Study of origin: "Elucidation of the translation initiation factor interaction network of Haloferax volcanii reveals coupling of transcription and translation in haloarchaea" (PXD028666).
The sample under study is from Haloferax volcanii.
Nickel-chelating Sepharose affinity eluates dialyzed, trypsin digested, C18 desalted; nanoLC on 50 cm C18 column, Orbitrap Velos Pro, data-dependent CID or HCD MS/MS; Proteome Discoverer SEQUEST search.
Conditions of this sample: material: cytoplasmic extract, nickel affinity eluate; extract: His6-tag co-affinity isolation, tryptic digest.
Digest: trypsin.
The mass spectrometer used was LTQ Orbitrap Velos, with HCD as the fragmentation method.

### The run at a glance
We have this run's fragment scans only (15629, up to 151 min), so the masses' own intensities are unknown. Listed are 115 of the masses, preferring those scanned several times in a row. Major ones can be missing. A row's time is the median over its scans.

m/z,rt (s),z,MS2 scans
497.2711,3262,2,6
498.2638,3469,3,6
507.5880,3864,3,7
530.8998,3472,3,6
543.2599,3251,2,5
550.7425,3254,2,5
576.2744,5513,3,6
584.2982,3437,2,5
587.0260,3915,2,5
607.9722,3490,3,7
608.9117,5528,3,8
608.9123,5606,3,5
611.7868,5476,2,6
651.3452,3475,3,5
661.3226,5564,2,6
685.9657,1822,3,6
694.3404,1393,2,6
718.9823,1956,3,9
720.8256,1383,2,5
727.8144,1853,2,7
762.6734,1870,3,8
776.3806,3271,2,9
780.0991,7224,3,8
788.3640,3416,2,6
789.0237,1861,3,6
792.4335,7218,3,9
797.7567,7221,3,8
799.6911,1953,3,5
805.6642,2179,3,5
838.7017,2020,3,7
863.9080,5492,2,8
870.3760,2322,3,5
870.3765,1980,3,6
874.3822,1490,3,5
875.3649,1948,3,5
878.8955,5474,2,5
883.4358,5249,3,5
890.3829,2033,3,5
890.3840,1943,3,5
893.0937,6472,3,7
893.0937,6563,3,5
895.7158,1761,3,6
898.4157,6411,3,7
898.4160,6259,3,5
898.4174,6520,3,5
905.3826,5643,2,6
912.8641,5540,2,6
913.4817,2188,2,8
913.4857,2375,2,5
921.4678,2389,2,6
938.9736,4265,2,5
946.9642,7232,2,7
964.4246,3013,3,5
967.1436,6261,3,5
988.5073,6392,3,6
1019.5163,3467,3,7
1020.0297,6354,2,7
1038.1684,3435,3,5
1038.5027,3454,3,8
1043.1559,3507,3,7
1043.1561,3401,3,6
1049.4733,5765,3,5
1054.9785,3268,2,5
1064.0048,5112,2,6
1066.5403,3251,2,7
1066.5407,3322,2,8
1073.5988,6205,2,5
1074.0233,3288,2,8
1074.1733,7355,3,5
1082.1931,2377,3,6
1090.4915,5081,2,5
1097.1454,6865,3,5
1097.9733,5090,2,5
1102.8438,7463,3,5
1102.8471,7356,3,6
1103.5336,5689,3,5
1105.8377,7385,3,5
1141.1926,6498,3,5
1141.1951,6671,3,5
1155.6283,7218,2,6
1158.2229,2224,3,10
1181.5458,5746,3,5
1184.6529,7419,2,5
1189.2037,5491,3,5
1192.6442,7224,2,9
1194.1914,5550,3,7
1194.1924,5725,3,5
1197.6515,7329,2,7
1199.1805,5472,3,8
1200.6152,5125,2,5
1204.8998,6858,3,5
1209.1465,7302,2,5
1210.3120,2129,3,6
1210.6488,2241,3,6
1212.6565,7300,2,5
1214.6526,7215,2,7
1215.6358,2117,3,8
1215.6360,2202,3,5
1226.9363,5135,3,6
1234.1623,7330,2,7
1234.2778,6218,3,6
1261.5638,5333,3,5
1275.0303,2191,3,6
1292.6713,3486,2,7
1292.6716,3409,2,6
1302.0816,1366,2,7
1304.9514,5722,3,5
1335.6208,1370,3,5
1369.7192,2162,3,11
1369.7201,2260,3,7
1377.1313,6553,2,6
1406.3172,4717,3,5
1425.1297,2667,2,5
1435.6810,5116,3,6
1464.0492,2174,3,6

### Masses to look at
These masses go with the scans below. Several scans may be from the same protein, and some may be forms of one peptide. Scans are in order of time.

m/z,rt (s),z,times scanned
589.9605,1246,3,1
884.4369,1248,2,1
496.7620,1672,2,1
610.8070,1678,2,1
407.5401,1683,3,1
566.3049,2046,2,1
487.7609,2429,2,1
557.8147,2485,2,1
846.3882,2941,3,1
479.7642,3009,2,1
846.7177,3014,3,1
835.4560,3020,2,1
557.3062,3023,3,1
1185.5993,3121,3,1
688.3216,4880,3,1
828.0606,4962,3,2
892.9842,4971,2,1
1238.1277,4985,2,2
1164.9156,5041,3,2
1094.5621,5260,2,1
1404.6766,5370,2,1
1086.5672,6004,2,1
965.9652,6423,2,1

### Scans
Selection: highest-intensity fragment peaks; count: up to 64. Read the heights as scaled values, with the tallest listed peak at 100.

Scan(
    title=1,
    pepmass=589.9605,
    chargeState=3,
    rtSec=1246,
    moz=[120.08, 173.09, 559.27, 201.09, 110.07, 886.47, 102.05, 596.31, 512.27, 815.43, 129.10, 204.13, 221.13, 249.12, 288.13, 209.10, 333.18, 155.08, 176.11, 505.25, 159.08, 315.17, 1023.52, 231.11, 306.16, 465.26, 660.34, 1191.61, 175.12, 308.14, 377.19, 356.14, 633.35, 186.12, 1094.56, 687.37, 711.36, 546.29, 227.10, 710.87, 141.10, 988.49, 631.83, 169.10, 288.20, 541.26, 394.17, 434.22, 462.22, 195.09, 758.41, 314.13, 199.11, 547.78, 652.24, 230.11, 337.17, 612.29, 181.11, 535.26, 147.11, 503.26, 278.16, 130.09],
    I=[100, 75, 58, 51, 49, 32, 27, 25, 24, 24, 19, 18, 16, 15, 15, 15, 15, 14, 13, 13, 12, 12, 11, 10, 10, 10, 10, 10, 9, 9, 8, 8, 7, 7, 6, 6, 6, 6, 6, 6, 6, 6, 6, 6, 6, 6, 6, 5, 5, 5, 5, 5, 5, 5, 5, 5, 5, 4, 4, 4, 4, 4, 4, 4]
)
Matches:
1. AEFTGAPAHAGAKPEEGK	99%
Source protein: Amidohydrolase (JK351_01440, A0A8T5BVU9)
Ions assigned: 147.11 y1 | 204.13 y2 | 333.18 y3 | 462.22 y4 | 559.27 y5 | 687.37 y6 | 758.41 y7 | 815.43 y8 | 886.47 y9 | 1023.52 y10 | 512.27 y10++ | 1094.56 y11 | 547.78 y11++ | 1191.61 y12 | 596.31 y12++ | 631.83 y13++ | 660.34 y14++ | 710.87 y15++ | 201.09 b2 | 541.26 b12++ | 129.10 y1-H2O | 130.09 y1-NH3 | 186.12 y2-H2O | 315.17 y3-H2O | 503.26 y10-H2O++ | 173.09 a2 | 141.10 int(AP-CO) | 159.08 int(TG) | 169.10 int(AP) | 181.11 int(AH-CO) | 199.11 int(PE-CO) | 209.10 int(AH) | 221.13 int(FT-CO) | 227.10 int(PE) | 230.11 int(TGA) | 231.11 int(FT-H2O) | 249.12 int(FT) | 306.16 int(PAH) | 337.17 int(AHAG) | 356.14 int(PEE) | 377.19 int(APAH) | 434.22 int(PAHAG) | 505.25 int(PAHAGA) | 102.05 immonium E | 110.07 immonium H | 120.08 immonium F

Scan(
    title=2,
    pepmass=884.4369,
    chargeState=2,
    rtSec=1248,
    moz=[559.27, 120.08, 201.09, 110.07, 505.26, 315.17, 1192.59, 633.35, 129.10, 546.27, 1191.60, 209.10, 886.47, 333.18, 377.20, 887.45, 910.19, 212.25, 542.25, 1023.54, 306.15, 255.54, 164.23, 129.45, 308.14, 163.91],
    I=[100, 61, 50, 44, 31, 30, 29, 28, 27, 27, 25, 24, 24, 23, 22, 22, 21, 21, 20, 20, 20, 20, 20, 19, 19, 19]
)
The same neutral mass as scan 1, in a different charge state and at about the same time. Shared peaks include that scan's b2, y3, y5, y9, y10 and y12.
Matches:
1. AEFTGAPAHAGAKPEEGK	90%
Source protein: Amidohydrolase (JK351_01440, A0A8T5BVU9)
Ions assigned: 333.18 y3 | 559.27 y5 | 886.47 y9 | 1023.54 y10 | 1191.60 y12 | 201.09 b2 | 129.10 y1-H2O | 315.17 y3-H2O | 542.25 y5-NH3 | 1192.59 b13-NH3 | 209.10 int(AH) | 306.15 int(PAH) | 377.20 int(APAH) | 110.07 immonium H | 120.08 immonium F

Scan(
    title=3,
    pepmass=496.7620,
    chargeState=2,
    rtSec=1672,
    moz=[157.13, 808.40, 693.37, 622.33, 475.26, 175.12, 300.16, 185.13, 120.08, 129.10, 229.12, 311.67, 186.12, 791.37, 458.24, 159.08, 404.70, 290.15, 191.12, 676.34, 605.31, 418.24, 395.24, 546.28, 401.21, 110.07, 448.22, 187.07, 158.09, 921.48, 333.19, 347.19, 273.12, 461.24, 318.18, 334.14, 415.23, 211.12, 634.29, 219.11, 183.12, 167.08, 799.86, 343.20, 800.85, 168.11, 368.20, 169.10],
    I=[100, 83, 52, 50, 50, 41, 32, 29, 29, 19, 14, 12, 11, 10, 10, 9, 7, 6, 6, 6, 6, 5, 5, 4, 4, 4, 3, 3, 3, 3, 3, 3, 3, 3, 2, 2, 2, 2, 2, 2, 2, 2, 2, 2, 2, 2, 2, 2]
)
Matches:
1. ALDAFGKDR	99%
Source protein: Methylmalonyl Co-A mutase-associated GTPase MeaB (meaB, A0A558G8S4)
Ions assigned: 175.12 y1 | 290.15 y2 | 418.24 y3 | 475.26 y4 | 622.33 y5 | 311.67 y5++ | 693.37 y6 | 347.19 y6++ | 808.40 y7 | 404.70 y7++ | 921.48 y8 | 461.24 y8++ | 185.13 b2 | 300.16 b3 | 158.09 y1-NH3 | 273.12 y2-NH3 | 401.21 y3-NH3 | 458.24 y4-NH3 | 605.31 y5-NH3 | 676.34 y6-NH3 | 791.37 y7-NH3 | 157.13 a2 | 159.08 int(DA-CO) | 186.12 int(GK) | 187.07 int(DA) | 191.12 int(AF-CO) | 219.11 int(AF) | 229.12 int(LD) | 333.19 int(FGK) | 334.14 int(DAF) | 448.22 int(FGKD) | 120.08 immonium F

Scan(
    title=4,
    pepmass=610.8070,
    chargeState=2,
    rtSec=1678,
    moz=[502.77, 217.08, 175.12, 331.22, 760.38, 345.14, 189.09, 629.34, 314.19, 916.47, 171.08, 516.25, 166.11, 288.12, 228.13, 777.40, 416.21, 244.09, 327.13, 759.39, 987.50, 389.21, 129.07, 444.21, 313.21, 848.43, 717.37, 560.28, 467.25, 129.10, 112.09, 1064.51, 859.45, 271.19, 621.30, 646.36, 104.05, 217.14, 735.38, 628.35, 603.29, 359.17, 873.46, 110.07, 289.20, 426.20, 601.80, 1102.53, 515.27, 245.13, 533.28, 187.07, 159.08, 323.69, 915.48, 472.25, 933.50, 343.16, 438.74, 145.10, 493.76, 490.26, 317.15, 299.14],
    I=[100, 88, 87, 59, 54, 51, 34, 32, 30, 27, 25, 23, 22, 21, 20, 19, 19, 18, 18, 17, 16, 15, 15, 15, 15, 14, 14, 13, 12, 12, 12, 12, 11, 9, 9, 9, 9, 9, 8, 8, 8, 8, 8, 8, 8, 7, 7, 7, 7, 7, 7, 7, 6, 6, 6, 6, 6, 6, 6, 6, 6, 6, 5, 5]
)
Matches:
1. TDAGVMLSDRR	99%
Source protein: Plant-type L-asparaginase (JK351_04110, A0A8T5BZ86)
Ions assigned: 175.12 y1 | 331.22 y2 | 533.28 y4 | 646.36 y5 | 323.69 y5++ | 777.40 y6 | 389.21 y6++ | 438.74 y7++ | 933.50 y8 | 467.25 y8++ | 502.77 y9++ | 560.28 y10++ | 217.08 b2 | 288.12 b3 | 345.14 b4 | 444.21 b5 | 313.21 y2-H2O | 314.19 y2-NH3 | 515.27 y4-H2O | 516.25 y4-NH3 | 628.35 y5-H2O | 629.34 y5-NH3 | 759.39 y6-H2O | 760.38 y6-NH3 | 859.45 y7-NH3 | 915.48 y8-H2O | 916.47 y8-NH3 | 987.50 y9-NH3 | 493.76 y9-H2O++ | 1102.53 y10-NH3 | 327.13 b4-H2O | 426.20 b5-H2O | 189.09 a2 | 317.15 a4 | 416.21 a5 | 601.80 precursor-H2O++ | 129.07 int(AG) | 159.08 int(DA-CO) | 187.07 int(DA) | 217.14 int(ML-CO) | 228.13 int(AGV) | 244.09 int(DAG) | 245.13 int(ML) | 343.16 int(DAGV) | 359.17 int(AGVM) | 472.25 int(LSDR) | 104.05 immonium M | 112.09 immonium R-NH3

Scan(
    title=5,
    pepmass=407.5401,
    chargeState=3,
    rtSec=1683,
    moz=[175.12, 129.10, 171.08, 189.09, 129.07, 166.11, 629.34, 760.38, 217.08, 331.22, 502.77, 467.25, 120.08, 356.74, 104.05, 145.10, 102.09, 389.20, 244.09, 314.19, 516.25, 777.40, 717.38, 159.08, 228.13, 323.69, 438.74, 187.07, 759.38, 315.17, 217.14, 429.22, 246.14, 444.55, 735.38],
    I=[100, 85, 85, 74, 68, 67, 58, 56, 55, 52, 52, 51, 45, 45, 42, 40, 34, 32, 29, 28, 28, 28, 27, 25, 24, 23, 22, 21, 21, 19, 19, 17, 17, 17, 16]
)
The same neutral mass as scan 4, at another charge and at about the same time. The peaks in common include that scan's y1, y2, y5++, y6, y6++, y7++, y8++ and y9++.
Matches:
1. TDAGVMLSDRR	99%
Source protein: Plant-type L-asparaginase (JK351_04110, A0A8T5BZ86)
Ions assigned: 175.12 y1 | 331.22 y2 | 166.11 y2++ | 323.69 y5++ | 777.40 y6 | 389.20 y6++ | 438.74 y7++ | 467.25 y8++ | 502.77 y9++ | 217.08 b2 | 314.19 y2-NH3 | 429.22 y3-NH3 | 516.25 y4-NH3 | 629.34 y5-NH3 | 759.38 y6-H2O | 760.38 y6-NH3 | 189.09 a2 | 129.07 int(AG) | 159.08 int(DA-CO) | 187.07 int(DA) | 228.13 int(AGV) | 244.09 int(DAG) | 104.05 immonium M

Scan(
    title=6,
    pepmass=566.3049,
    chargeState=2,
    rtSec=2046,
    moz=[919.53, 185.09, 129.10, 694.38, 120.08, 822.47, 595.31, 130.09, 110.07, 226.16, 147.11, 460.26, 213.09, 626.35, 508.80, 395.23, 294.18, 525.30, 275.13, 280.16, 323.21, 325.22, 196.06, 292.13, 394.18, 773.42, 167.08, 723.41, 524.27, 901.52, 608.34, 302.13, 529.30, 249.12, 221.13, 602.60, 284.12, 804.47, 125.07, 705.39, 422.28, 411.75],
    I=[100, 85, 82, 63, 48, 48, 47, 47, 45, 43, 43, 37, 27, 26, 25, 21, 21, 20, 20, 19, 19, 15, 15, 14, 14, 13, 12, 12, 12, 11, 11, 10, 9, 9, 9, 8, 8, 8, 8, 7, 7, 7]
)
Matches:
1. DPPKVAETFK	99%
Source protein: Elongation factor 1-alpha (tuf, A0A6C0USX6)
Ions assigned: 147.11 y1 | 294.18 y2 | 395.23 y3 | 524.27 y4 | 595.31 y5 | 694.38 y6 | 822.47 y7 | 919.53 y8 | 460.26 y8++ | 508.80 y9++ | 213.09 b2 | 608.34 b6 | 129.10 y1-H2O | 130.09 y1-NH3 | 901.52 y8-H2O | 292.13 b3-H2O | 185.09 a2 | 226.16 int(PK) | 323.21 int(PPK) | 325.22 int(PKV) | 422.28 int(PPKV) | 525.30 int(PKVAE) | 626.35 int(PKVAET) | 120.08 immonium F

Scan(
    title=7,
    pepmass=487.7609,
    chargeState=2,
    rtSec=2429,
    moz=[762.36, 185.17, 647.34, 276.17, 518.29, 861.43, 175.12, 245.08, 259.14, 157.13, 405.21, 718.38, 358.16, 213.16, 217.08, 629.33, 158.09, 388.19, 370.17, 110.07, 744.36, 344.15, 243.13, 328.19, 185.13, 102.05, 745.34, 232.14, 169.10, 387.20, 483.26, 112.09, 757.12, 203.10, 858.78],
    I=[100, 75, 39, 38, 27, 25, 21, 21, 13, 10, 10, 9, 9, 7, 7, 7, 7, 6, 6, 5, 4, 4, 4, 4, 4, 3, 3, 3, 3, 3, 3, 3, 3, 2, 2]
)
Matches:
1. LVDELETR	99%
Source protein: Amidohydrolase (JK351_01440, A0A8T5BVU9)
Ions assigned: 175.12 y1 | 276.17 y2 | 405.21 y3 | 518.29 y4 | 647.34 y5 | 762.36 y6 | 861.43 y7 | 213.16 b2 | 328.19 b3 | 158.09 y1-NH3 | 259.14 y2-NH3 | 387.20 y3-H2O | 388.19 y3-NH3 | 629.33 y5-H2O | 744.36 y6-H2O | 745.34 y6-NH3 | 185.17 a2 | 217.08 int(DE-CO) | 243.13 int(EL) | 245.08 int(DE) | 358.16 int(DEL) | 102.05 immonium E | 112.09 immonium R-NH3

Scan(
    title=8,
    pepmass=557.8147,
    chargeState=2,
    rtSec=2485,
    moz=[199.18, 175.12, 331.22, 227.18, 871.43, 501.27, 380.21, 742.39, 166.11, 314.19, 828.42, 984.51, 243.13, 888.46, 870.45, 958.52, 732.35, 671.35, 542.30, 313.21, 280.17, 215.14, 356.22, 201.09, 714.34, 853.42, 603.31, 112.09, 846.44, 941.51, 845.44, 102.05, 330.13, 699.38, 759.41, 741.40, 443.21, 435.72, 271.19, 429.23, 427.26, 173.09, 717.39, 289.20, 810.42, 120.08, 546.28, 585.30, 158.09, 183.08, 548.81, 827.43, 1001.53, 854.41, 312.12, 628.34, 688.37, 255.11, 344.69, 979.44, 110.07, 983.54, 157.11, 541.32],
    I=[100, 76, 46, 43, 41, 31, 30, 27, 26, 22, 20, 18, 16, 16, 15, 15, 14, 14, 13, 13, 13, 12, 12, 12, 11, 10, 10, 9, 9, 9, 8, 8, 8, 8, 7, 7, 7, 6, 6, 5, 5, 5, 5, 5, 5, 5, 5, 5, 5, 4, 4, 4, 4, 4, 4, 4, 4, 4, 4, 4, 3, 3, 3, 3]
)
Matches:
1. LLEAELDRR	98%
Source protein: Methylmalonyl Co-A mutase-associated GTPase MeaB (meaB, A0A558G8S4)
Ions assigned: 175.12 y1 | 331.22 y2 | 280.17 y4++ | 688.37 y5 | 344.69 y5++ | 759.41 y6 | 380.21 y6++ | 888.46 y7 | 1001.53 y8 | 501.27 y8++ | 227.18 b2 | 356.22 b3 | 427.26 b4 | 157.11 y1-H2O | 158.09 y1-NH3 | 313.21 y2-H2O | 314.19 y2-NH3 | 541.32 y4-H2O | 542.30 y4-NH3 | 671.35 y5-NH3 | 741.40 y6-H2O | 742.39 y6-NH3 | 870.45 y7-H2O | 871.43 y7-NH3 | 435.72 y7-H2O++ | 983.54 y8-H2O | 984.51 y8-NH3 | 199.18 a2 | 548.81 precursor-H2O++ | 173.09 int(EA-CO) | 183.08 int(EA-H2O) | 201.09 int(EA) | 215.14 int(LE-CO) | 243.13 int(LE) | 312.12 int(EAE-H2O) | 330.13 int(EAE) | 443.21 int(LEAE) | 102.05 immonium E | 112.09 immonium R-NH3

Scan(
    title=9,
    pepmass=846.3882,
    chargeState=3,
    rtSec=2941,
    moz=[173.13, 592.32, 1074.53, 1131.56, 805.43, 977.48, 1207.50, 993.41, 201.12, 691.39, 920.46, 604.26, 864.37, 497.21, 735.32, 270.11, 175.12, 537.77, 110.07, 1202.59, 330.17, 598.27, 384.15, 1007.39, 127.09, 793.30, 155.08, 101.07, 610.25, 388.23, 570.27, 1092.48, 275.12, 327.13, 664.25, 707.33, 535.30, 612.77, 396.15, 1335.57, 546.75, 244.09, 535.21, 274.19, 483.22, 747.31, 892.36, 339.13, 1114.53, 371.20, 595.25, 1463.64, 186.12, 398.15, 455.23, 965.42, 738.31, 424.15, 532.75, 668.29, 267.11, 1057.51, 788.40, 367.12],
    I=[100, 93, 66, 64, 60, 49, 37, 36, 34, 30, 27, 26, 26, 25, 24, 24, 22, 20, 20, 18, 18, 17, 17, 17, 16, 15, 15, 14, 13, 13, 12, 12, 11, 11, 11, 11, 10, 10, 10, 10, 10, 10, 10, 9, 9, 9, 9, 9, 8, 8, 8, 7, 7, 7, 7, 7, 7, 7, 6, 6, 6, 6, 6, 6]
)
Matches:
1. TVEMHHEEVDQAGPGDNVGFNVR	99%
Source protein: Elongation factor 1-alpha (tuf, A0A6C0USX6)
Ions assigned: 175.12 y1 | 274.19 y2 | 388.23 y3 | 535.30 y4 | 592.32 y5 | 691.39 y6 | 805.43 y7 | 920.46 y8 | 977.48 y9 | 1074.53 y10 | 537.77 y10++ | 1131.56 y11 | 1202.59 y12 | 201.12 b2 | 330.17 b3 | 598.27 b5 | 735.32 b6 | 864.37 b7 | 993.41 b8 | 497.21 b8++ | 1092.48 b9 | 546.75 b9++ | 1207.50 b10 | 604.26 b10++ | 1335.57 b11 | 668.29 b11++ | 371.20 y3-NH3 | 788.40 y7-NH3 | 1057.51 y10-NH3 | 1114.53 y11-NH3 | 595.25 b10-H2O++ | 173.13 a2 | 570.27 a5 | 707.33 a6 | 965.42 a8 | 127.09 int(GP-CO) | 155.08 int(GP) | 244.09 int(DQ) | 267.11 int(HE) | 270.11 int(PGD) | 275.12 int(HH) | 327.13 int(GPGD) | 384.15 int(PGDN) | 396.15 int(HEE) | 398.15 int(EMH) | 483.22 int(PGDNV) | 535.21 int(EMHH) | 101.07 immonium Q | 110.07 immonium H

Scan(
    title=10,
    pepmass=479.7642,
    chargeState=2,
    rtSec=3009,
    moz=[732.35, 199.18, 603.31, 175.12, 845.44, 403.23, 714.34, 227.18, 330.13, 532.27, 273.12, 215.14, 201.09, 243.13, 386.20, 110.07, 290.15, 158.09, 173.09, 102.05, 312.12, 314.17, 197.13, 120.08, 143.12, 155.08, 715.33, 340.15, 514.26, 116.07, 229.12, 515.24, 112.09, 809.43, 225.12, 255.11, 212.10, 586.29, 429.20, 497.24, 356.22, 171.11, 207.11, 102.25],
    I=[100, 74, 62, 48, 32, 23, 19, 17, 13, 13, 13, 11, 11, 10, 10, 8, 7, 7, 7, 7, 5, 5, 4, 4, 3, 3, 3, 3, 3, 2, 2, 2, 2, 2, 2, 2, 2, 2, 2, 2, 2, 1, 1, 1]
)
Relative to scan 8, this peptide measures about 156.10 Da lighter. Shared peaks include scan 8's b2, b3 and y1. Shifted by that mass: scan 8's y5 to 532.27 (y4 here), y6 to 603.31 (y5 here), y7 to 732.35 (y6 here), y8 to 845.44 (y7 here).
Matches:
1. LLEAELDR	99%
Source protein: Methylmalonyl Co-A mutase-associated GTPase MeaB (meaB, A0A558G8S4)
Ions assigned: 175.12 y1 | 290.15 y2 | 403.23 y3 | 532.27 y4 | 603.31 y5 | 732.35 y6 | 845.44 y7 | 227.18 b2 | 356.22 b3 | 158.09 y1-NH3 | 273.12 y2-NH3 | 386.20 y3-NH3 | 586.29 y5-NH3 | 714.34 y6-H2O | 715.33 y6-NH3 | 199.18 a2 | 173.09 int(EA-CO) | 201.09 int(EA) | 215.14 int(LE-CO) | 225.12 int(LE-H2O) | 229.12 int(LD) | 243.13 int(LE) | 312.12 int(EAE-H2O) | 314.17 int(LEA) | 330.13 int(EAE) | 102.05 immonium E | 112.09 immonium R-NH3

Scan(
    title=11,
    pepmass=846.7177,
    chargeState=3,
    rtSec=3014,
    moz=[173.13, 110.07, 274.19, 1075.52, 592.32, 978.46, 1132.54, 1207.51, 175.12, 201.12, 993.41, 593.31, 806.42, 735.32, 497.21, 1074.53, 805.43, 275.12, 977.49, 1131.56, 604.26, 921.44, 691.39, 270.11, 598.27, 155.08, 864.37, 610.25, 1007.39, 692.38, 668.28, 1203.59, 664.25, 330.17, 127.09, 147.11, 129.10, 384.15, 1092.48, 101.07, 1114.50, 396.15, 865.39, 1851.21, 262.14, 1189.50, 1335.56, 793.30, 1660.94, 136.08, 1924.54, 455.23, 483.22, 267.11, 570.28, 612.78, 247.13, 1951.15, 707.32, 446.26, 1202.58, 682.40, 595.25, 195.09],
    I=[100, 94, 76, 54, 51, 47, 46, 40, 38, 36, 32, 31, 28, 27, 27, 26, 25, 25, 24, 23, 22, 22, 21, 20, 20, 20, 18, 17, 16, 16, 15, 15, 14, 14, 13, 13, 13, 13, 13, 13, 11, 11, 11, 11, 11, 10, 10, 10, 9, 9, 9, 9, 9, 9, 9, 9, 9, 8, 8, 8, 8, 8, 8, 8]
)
Against scan 9, this peptide measures about 0.99 Da heavier. The peaks in common include that scan's b10, b10++, b11, b11++, y1, y2, y5 and y6. Shifted by that mass: scan 9's y7 to 806.42, y8 to 921.44, y9 to 978.46, y10 to 1075.52, y11 to 1132.54.
Matches:
1. TVEMHHEEVDQAGPGDN[Deamidated]VGFNVR	60%
2. TVEMHHEEVDQAGPGDNVGFN[Deamidated]VR	30%
Same sequence; the site is what is uncertain.
Source protein: Elongation factor 1-alpha (tuf, A0A6C0USX6)
Ions assigned (first sequence): 175.12 y1 | 274.19 y2 | 592.32 y5 | 691.39 y6 | 806.42 y7 | 921.44 y8 | 978.46 y9 | 1075.52 y10 | 1132.54 y11 | 201.12 b2 | 330.17 b3 | 598.27 b5 | 735.32 b6 | 864.37 b7 | 993.41 b8 | 497.21 b8++ | 1092.48 b9 | 1207.51 b10 | 604.26 b10++ | 1335.56 b11 | 668.28 b11++ | 1189.50 b10-H2O | 595.25 b10-H2O++ | 173.13 a2 | 127.09 int(GP-CO) | 155.08 int(GP) | 247.13 int(HH-CO) | 267.11 int(HE) | 270.11 int(PGD) | 275.12 int(HH) | 396.15 int(HEE) | 101.07 immonium Q | 110.07 immonium H

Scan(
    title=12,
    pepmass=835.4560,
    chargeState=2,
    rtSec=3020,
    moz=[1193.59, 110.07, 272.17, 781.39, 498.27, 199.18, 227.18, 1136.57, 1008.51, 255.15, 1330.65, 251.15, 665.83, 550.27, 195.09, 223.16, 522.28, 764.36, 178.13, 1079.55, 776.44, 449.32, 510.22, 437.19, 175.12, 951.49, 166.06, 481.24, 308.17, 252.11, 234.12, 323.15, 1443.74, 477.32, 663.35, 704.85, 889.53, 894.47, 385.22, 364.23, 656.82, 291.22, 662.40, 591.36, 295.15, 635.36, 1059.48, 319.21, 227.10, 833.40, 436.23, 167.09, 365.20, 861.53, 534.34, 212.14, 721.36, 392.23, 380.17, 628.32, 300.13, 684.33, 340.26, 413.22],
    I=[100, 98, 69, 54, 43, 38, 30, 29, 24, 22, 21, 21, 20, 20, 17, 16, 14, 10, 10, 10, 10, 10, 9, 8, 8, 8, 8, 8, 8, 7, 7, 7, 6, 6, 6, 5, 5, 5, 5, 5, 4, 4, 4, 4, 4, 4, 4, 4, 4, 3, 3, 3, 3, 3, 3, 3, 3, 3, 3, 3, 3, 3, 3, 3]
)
Matches:
1. IILHGGAGGIPGEPEPR	99%
Source protein: Plant-type L-asparaginase (JK351_04110, A0A8T5BZ86)
Ions assigned: 175.12 y1 | 272.17 y2 | 498.27 y4 | 684.33 y6 | 781.39 y7 | 894.47 y8 | 951.49 y9 | 1008.51 y10 | 1079.55 y11 | 1136.57 y12 | 1193.59 y13 | 1330.65 y14 | 665.83 y14++ | 1443.74 y15 | 227.18 b2 | 340.26 b3 | 477.32 b4 | 534.34 b5 | 591.36 b6 | 662.40 b7 | 776.44 b9 | 889.53 b10 | 635.36 b14++ | 255.15 y2-NH3 | 481.24 y4-NH3 | 764.36 y7-NH3 | 656.82 y14-H2O++ | 199.18 a2 | 449.32 a4 | 861.53 a10 | 167.09 int(HG-CO) | 195.09 int(HG) | 223.16 int(LH-CO) | 227.10 int(EP) | 251.15 int(LH) | 252.11 int(HGG) | 308.17 int(LHG) | 323.15 int(HGGA) | 364.23 int(ILH) | 365.20 int(LHGG) | 510.22 int(PGEPE) | 110.07 immonium H

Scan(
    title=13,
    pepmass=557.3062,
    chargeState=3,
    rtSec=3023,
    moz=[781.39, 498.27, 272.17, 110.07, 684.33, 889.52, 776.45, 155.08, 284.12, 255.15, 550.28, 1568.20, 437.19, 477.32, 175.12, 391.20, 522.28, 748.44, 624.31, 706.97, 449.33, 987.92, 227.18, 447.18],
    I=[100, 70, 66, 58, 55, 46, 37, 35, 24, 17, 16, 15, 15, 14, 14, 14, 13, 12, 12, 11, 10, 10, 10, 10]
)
Same neutral mass as scan 12, at another charge and at about the same time. The peaks in common include scan 12's b4, b9, b10, y1, y2, y4, y6 and y7.
Matches:
1. IILHGGAGGIPGEPEPR	99%
Source protein: Plant-type L-asparaginase (JK351_04110, A0A8T5BZ86)
Ions assigned: 175.12 y1 | 272.17 y2 | 498.27 y4 | 684.33 y6 | 781.39 y7 | 391.20 y7++ | 227.18 b2 | 477.32 b4 | 776.45 b9 | 889.52 b10 | 255.15 y2-NH3 | 449.33 a4 | 155.08 int(PG) | 284.12 int(PGE) | 110.07 immonium H

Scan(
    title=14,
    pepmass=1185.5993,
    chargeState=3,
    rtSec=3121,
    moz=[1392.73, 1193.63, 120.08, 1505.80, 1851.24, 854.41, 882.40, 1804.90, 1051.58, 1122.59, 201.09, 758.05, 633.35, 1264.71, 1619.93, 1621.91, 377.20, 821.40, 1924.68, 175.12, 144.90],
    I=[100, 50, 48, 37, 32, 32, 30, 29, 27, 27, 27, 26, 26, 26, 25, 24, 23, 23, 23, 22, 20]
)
Matches:
1. AEFTGAPAHAGAKPEEGKNANLGAAAATQNLYGISR isolated at M+1	60%
Source protein: Amidohydrolase (JK351_01440, A0A8T5BVU9), if the peptide is right
Ions assigned: 175.12 y1 | 1122.59 y10 | 1193.63 y11 | 1392.73 y14 | 1505.80 y15 | 1804.90 y18 | 201.09 b2 | 882.40 b9 | 120.08 immonium F

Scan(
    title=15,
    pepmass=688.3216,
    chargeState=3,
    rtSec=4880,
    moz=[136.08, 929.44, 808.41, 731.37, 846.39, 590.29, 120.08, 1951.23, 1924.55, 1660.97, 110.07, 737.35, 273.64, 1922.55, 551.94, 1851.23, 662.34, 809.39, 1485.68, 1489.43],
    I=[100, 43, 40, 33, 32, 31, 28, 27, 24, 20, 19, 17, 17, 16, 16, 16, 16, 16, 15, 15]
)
Matches:
1. GK[Methyl]GGFEFAYVM[Oxidation]DNLAEER	25%
2. GKGGFE[Methyl]FAYVM[Oxidation]DNLAEER	15%
Same sequence; the site is what is uncertain.
Source protein: Elongation factor 1-alpha (tuf, A0A6C0USX6), if the peptide is right
Ions assigned (first sequence): 731.37 y6 | 846.39 y7 | 590.29 b6 | 737.35 b7 | 808.41 b8 | 120.08 b3-H2O++ | 136.08 immonium Y

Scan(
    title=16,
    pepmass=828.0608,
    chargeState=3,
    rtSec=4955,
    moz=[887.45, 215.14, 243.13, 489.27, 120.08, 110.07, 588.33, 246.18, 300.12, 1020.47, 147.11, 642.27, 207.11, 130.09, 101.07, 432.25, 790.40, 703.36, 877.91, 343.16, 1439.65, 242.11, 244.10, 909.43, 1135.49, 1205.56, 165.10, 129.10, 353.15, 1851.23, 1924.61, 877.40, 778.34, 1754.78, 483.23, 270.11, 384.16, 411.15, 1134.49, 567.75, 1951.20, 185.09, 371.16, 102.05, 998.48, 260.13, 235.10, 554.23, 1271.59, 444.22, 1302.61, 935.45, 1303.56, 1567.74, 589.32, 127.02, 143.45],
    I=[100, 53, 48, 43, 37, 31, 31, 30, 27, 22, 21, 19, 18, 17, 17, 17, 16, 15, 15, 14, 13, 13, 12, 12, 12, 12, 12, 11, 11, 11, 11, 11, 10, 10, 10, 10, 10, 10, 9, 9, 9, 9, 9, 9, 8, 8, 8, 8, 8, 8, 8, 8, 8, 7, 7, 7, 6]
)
Matches:
1. IETGTLNPGDNVSFQPSDVGGEVK plus a sodium ion in place of a proton (+21.982 Da), site not determined	90%
Source protein: Elongation factor 1-alpha (tuf, A0A6C0USX6)
Ions assigned: 147.11 y1 | 246.18 y2 | 432.25 y4 | 489.27 y5 | 588.33 y6 | 703.36 y7 | 790.40 y8 | 887.45 y9 | 444.22 y9++ | 877.40 y17++ | 243.13 b2 | 1020.47 b10 | 1134.49 b11 | 129.10 y1-H2O | 130.09 y1-NH3 | 998.48 y10-NH3 | 1302.61 b13-H2O | 1303.56 b13-NH3 | 215.14 a2 | 185.09 int(PS) | 242.11 int(TGT-H2O) | 244.10 int(GGE) | 260.13 int(TGT) | 300.12 int(PSD) | 343.16 int(VGGE) | 101.07 immonium Q | 102.05 immonium E | 120.08 immonium F | 877.91 y17++ isotope

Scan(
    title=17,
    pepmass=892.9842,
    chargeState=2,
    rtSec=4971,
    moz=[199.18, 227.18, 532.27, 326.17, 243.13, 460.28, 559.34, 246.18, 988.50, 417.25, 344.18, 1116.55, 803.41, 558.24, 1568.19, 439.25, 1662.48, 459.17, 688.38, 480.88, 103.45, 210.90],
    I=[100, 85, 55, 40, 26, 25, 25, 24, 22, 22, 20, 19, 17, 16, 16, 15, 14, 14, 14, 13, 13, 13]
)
Matches:
1. IIIETVGAGQN[Deamidated]EVDVVK	90%
2. IIIETVGAGQ[Deamidated]NEVDVVK	5%
Same sequence; the site is what is uncertain.
Source protein: Methylmalonyl Co-A mutase-associated GTPase MeaB (meaB, A0A558G8S4)
Ions assigned (first sequence): 246.18 y2 | 460.28 y4 | 559.34 y5 | 688.38 y6 | 803.41 y7 | 988.50 y9 | 1116.55 y11 | 227.18 b2 | 199.18 a2 | 243.13 int(IE) | 326.17 int(IET-H2O) | 344.18 int(IET) | 459.17 int(N[Deamidated]EVD)

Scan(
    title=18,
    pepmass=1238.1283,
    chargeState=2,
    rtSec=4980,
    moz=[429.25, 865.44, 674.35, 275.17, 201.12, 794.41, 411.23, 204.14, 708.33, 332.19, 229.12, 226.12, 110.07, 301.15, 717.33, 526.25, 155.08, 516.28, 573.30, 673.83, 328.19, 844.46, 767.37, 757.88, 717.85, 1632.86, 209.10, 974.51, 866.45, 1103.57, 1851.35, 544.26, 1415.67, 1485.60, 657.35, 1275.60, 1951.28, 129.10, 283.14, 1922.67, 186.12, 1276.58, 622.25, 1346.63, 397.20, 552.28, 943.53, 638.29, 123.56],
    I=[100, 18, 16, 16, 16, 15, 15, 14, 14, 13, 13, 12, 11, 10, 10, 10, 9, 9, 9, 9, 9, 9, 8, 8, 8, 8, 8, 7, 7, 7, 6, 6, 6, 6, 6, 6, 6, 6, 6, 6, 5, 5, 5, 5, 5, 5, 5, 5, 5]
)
Matches:
1. DIVSELHAHTGDASVVGITGSPGAGK	99%
Source protein: Methylmalonyl Co-A mutase-associated GTPase MeaB (meaB, A0A558G8S4)
Ions assigned: 204.14 y2 | 275.17 y3 | 332.19 y4 | 429.25 y5 | 516.28 y6 | 573.30 y7 | 674.35 y8 | 844.46 y10 | 943.53 y11 | 229.12 b2 | 328.19 b3 | 544.26 b5 | 657.35 b6 | 794.41 b7 | 865.44 b8 | 1103.57 b10 | 1275.60 b12 | 1346.63 b13 | 673.83 b13++ | 717.33 b14++ | 129.10 y1-H2O | 397.20 b4-H2O | 526.25 b5-H2O | 1415.67 b14-H2O | 708.33 b14-H2O++ | 757.88 b15-H2O++ | 201.12 a2 | 155.08 int(PG) | 209.10 int(HA) | 226.12 int(PGA) | 283.14 int(PGAG) | 110.07 immonium H

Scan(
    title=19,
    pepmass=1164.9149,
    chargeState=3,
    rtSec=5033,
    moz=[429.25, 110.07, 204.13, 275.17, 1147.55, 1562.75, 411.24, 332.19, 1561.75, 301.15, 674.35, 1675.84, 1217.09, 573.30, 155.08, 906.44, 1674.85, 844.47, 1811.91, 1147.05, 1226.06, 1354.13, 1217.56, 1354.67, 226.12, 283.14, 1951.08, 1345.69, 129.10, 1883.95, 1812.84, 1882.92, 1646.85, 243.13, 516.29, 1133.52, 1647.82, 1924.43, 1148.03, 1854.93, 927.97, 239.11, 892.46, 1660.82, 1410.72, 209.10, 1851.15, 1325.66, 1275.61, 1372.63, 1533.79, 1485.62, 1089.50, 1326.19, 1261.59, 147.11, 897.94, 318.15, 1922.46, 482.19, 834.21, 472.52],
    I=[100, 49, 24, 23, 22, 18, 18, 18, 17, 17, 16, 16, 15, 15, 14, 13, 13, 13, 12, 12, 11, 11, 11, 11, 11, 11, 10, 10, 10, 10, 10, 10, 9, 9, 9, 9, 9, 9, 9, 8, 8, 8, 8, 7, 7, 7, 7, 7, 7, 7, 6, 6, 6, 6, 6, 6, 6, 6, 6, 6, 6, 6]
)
Against scan 18, the neutral mass is about 1017.48 Da heavier. Recurring here: that scan's y2, y3, y4, y5, y6, y7, y8 and y10. Moved by the same mass: scan 18's b3 to 1345.69 (b12 here), b5 to 1561.75 (b14 here), b6 to 1674.85 (b15 here), b7 to 1811.91 (b16 here), b8 to 1882.92 (b17 here).
Matches:
1. IESQSPGYRDIVSELHAHTGDASVVGITGSPGAGK	99%
Source protein: Methylmalonyl Co-A mutase-associated GTPase MeaB (meaB, A0A558G8S4)
Ions assigned: 147.11 y1 | 204.13 y2 | 275.17 y3 | 332.19 y4 | 429.25 y5 | 516.29 y6 | 573.30 y7 | 674.35 y8 | 844.47 y10 | 243.13 b2 | 1133.52 b10 | 1345.69 b12 | 1561.75 b14 | 1674.85 b15 | 1811.91 b16 | 906.44 b16++ | 1882.92 b17 | 1147.05 b21++ | 1226.06 b23++ | 1275.61 b24++ | 129.10 y1-H2O | 1354.67 y16-H2O | 897.94 b16-NH3++ | 1217.09 b23-H2O++ | 1217.56 b23-NH3++ | 1646.85 a15 | 1854.93 a17 | 155.08 int(PG) | 209.10 int(HA) | 226.12 int(PGA) | 239.11 int(HT) | 283.14 int(PGAG) | 110.07 immonium H | 1147.55 b21++ isotope | 1562.75 b14 isotope | 1675.84 b15 isotope

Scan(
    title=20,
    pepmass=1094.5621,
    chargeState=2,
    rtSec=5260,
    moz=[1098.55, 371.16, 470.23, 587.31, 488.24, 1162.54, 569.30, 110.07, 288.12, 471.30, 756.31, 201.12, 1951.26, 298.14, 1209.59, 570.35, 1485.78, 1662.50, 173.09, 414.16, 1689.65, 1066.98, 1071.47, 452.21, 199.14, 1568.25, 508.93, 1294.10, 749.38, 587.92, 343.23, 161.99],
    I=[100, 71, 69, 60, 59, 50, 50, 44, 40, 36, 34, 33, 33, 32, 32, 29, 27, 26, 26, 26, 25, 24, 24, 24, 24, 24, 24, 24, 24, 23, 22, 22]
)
Matches:
1. TADTVVVLVQPGSGDDVQM[Oxidation]LK	90%
Source protein: Methylmalonyl Co-A mutase-associated GTPase MeaB (meaB, A0A558G8S4)
Ions assigned: 749.38 y6 | 1162.54 y11 | 173.09 b2 | 288.12 b3 | 488.24 b5 | 587.31 b6 | 343.23 y3-CH4SO | 471.30 y4-CH4SO | 1098.55 y11-CH4SO | 371.16 b4-H2O | 470.23 b5-H2O | 569.30 b6-H2O | 414.16 int(PGSGD)

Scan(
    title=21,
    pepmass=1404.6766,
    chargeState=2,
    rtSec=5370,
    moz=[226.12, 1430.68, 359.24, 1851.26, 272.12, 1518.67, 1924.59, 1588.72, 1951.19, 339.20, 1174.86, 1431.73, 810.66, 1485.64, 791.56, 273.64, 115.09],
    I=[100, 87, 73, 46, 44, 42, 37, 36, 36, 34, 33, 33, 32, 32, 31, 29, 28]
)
Matches:
1. VGDVPQIGSGFYASPAGGASTTGAGEDIAR	60%
Source protein: Plant-type L-asparaginase (JK351_04110, A0A8T5BZ86), if the peptide is right
Ions assigned: 359.24 y3 | 1430.68 y16 | 1588.72 y18 | 272.12 b3 | 226.12 int(PAG) | 339.20 int(PQI)

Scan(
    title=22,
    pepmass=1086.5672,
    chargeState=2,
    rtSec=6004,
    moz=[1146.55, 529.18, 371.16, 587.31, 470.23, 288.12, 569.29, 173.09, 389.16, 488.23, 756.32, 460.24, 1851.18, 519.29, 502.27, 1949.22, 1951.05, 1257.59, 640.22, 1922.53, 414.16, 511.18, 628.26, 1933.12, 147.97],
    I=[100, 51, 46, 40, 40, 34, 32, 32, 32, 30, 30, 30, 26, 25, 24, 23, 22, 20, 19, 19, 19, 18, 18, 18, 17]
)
Against scan 20, the neutral mass is about 15.99 Da lighter. The peaks in common include scan 20's b2, b3, b5 and b6. Moved by the same mass: scan 20's y11 to 1146.55.
Matches:
1. TADTVVVLVQPGSGDDVQMLK	90%
Source protein: Methylmalonyl Co-A mutase-associated GTPase MeaB (meaB, A0A558G8S4)
Ions assigned: 519.29 y4 | 1146.55 y11 | 173.09 b2 | 288.12 b3 | 389.16 b4 | 488.23 b5 | 587.31 b6 | 502.27 y4-NH3 | 1257.59 y12-NH3 | 371.16 b4-H2O | 470.23 b5-H2O | 569.29 b6-H2O | 460.24 a5 | 414.16 int(PGSGD)

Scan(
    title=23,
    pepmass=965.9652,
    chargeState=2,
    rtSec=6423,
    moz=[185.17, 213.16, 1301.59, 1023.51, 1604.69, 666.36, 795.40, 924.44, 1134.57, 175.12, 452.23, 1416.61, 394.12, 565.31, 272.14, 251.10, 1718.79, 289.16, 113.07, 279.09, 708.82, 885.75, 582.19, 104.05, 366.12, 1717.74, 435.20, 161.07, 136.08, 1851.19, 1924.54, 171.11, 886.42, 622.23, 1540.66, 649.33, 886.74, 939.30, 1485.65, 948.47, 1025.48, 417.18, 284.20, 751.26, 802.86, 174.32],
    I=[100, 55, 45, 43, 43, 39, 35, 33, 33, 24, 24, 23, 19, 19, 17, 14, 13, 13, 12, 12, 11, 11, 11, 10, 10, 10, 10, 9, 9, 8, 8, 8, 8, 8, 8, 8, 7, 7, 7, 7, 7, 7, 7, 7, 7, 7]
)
Matches: unknown

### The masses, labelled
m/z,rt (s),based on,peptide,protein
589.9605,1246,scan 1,AEFTGAPAHAGAKPEEGK,Amidohydrolase (A0A8T5BVU9)
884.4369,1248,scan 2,AEFTGAPAHAGAKPEEGK,Amidohydrolase (A0A8T5BVU9)
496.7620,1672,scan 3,ALDAFGKDR,meaB
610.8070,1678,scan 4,TDAGVMLSDRR,Plant-type L-asparaginase (A0A8T5BZ86)
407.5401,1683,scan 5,TDAGVMLSDRR,Plant-type L-asparaginase (A0A8T5BZ86)
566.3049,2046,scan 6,DPPKVAETFK,tuf
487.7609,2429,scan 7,LVDELETR,Amidohydrolase (A0A8T5BVU9)
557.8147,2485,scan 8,LLEAELDRR,meaB
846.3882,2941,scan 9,TVEMHHEEVDQAGPGDNVGFNVR,tuf
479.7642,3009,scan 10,LLEAELDR,meaB
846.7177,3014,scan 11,TVEMHHEEVDQAGPGDN[Deamidated]VGFNVR (site uncertain),tuf
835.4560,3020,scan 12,IILHGGAGGIPGEPEPR,Plant-type L-asparaginase (A0A8T5BZ86)
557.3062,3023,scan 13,IILHGGAGGIPGEPEPR,Plant-type L-asparaginase (A0A8T5BZ86)
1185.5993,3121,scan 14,AEFTGAPAHAGAKPEEGKNANLGAAAATQNLYGISR isolated at M+1 (uncertain),"Amidohydrolase (A0A8T5BVU9), if the peptide is right"
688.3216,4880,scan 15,GK[Methyl]GGFEFAYVM[Oxidation]DNLAEER (only a guess),"tuf, if the peptide is right"
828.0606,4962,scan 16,"IETGTLNPGDNVSFQPSDVGGEVK plus a sodium ion in place of a proton (+21.982 Da), site not determined",tuf
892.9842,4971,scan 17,IIIETVGAGQN[Deamidated]EVDVVK (site uncertain),meaB
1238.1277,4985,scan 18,DIVSELHAHTGDASVVGITGSPGAGK,meaB
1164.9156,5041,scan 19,IESQSPGYRDIVSELHAHTGDASVVGITGSPGAGK,meaB
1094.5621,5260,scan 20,TADTVVVLVQPGSGDDVQM[Oxidation]LK,meaB
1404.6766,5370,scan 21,VGDVPQIGSGFYASPAGGASTTGAGEDIAR (uncertain),"Plant-type L-asparaginase (A0A8T5BZ86), if the peptide is right"
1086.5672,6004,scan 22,TADTVVVLVQPGSGDDVQMLK,meaB
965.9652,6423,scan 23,unlabelled,-

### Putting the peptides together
- Scans 1, 2 and 7: 2 peptides of Amidohydrolase (JK351_01440, A0A8T5BVU9). These scans cover residues 34-41 and 226-243 of its 427 residues. Scan 14 may belong here too.
- Scans 3, 8, 10, 17, 18, 19, 20 and 22: 7 peptides of Methylmalonyl Co-A mutase-associated GTPase MeaB (meaB, A0A558G8S4). These scans cover residues 28-62, 136-182 and 325-333 of its 370 residues.
- Scans 4, 5, 12 and 13: 2 peptides of Plant-type L-asparaginase (JK351_04110, A0A8T5BZ86). These scans cover residues 3-19 and 69-79 of its 342 residues. Scan 21 may belong here too.
- Scans 6, 9, 11 and 16: 3 peptides of Elongation factor 1-alpha (tuf, A0A6C0USX6). These scans cover residues 245-291 and 309-318 of its 421 residues. Scan 15 may belong here too.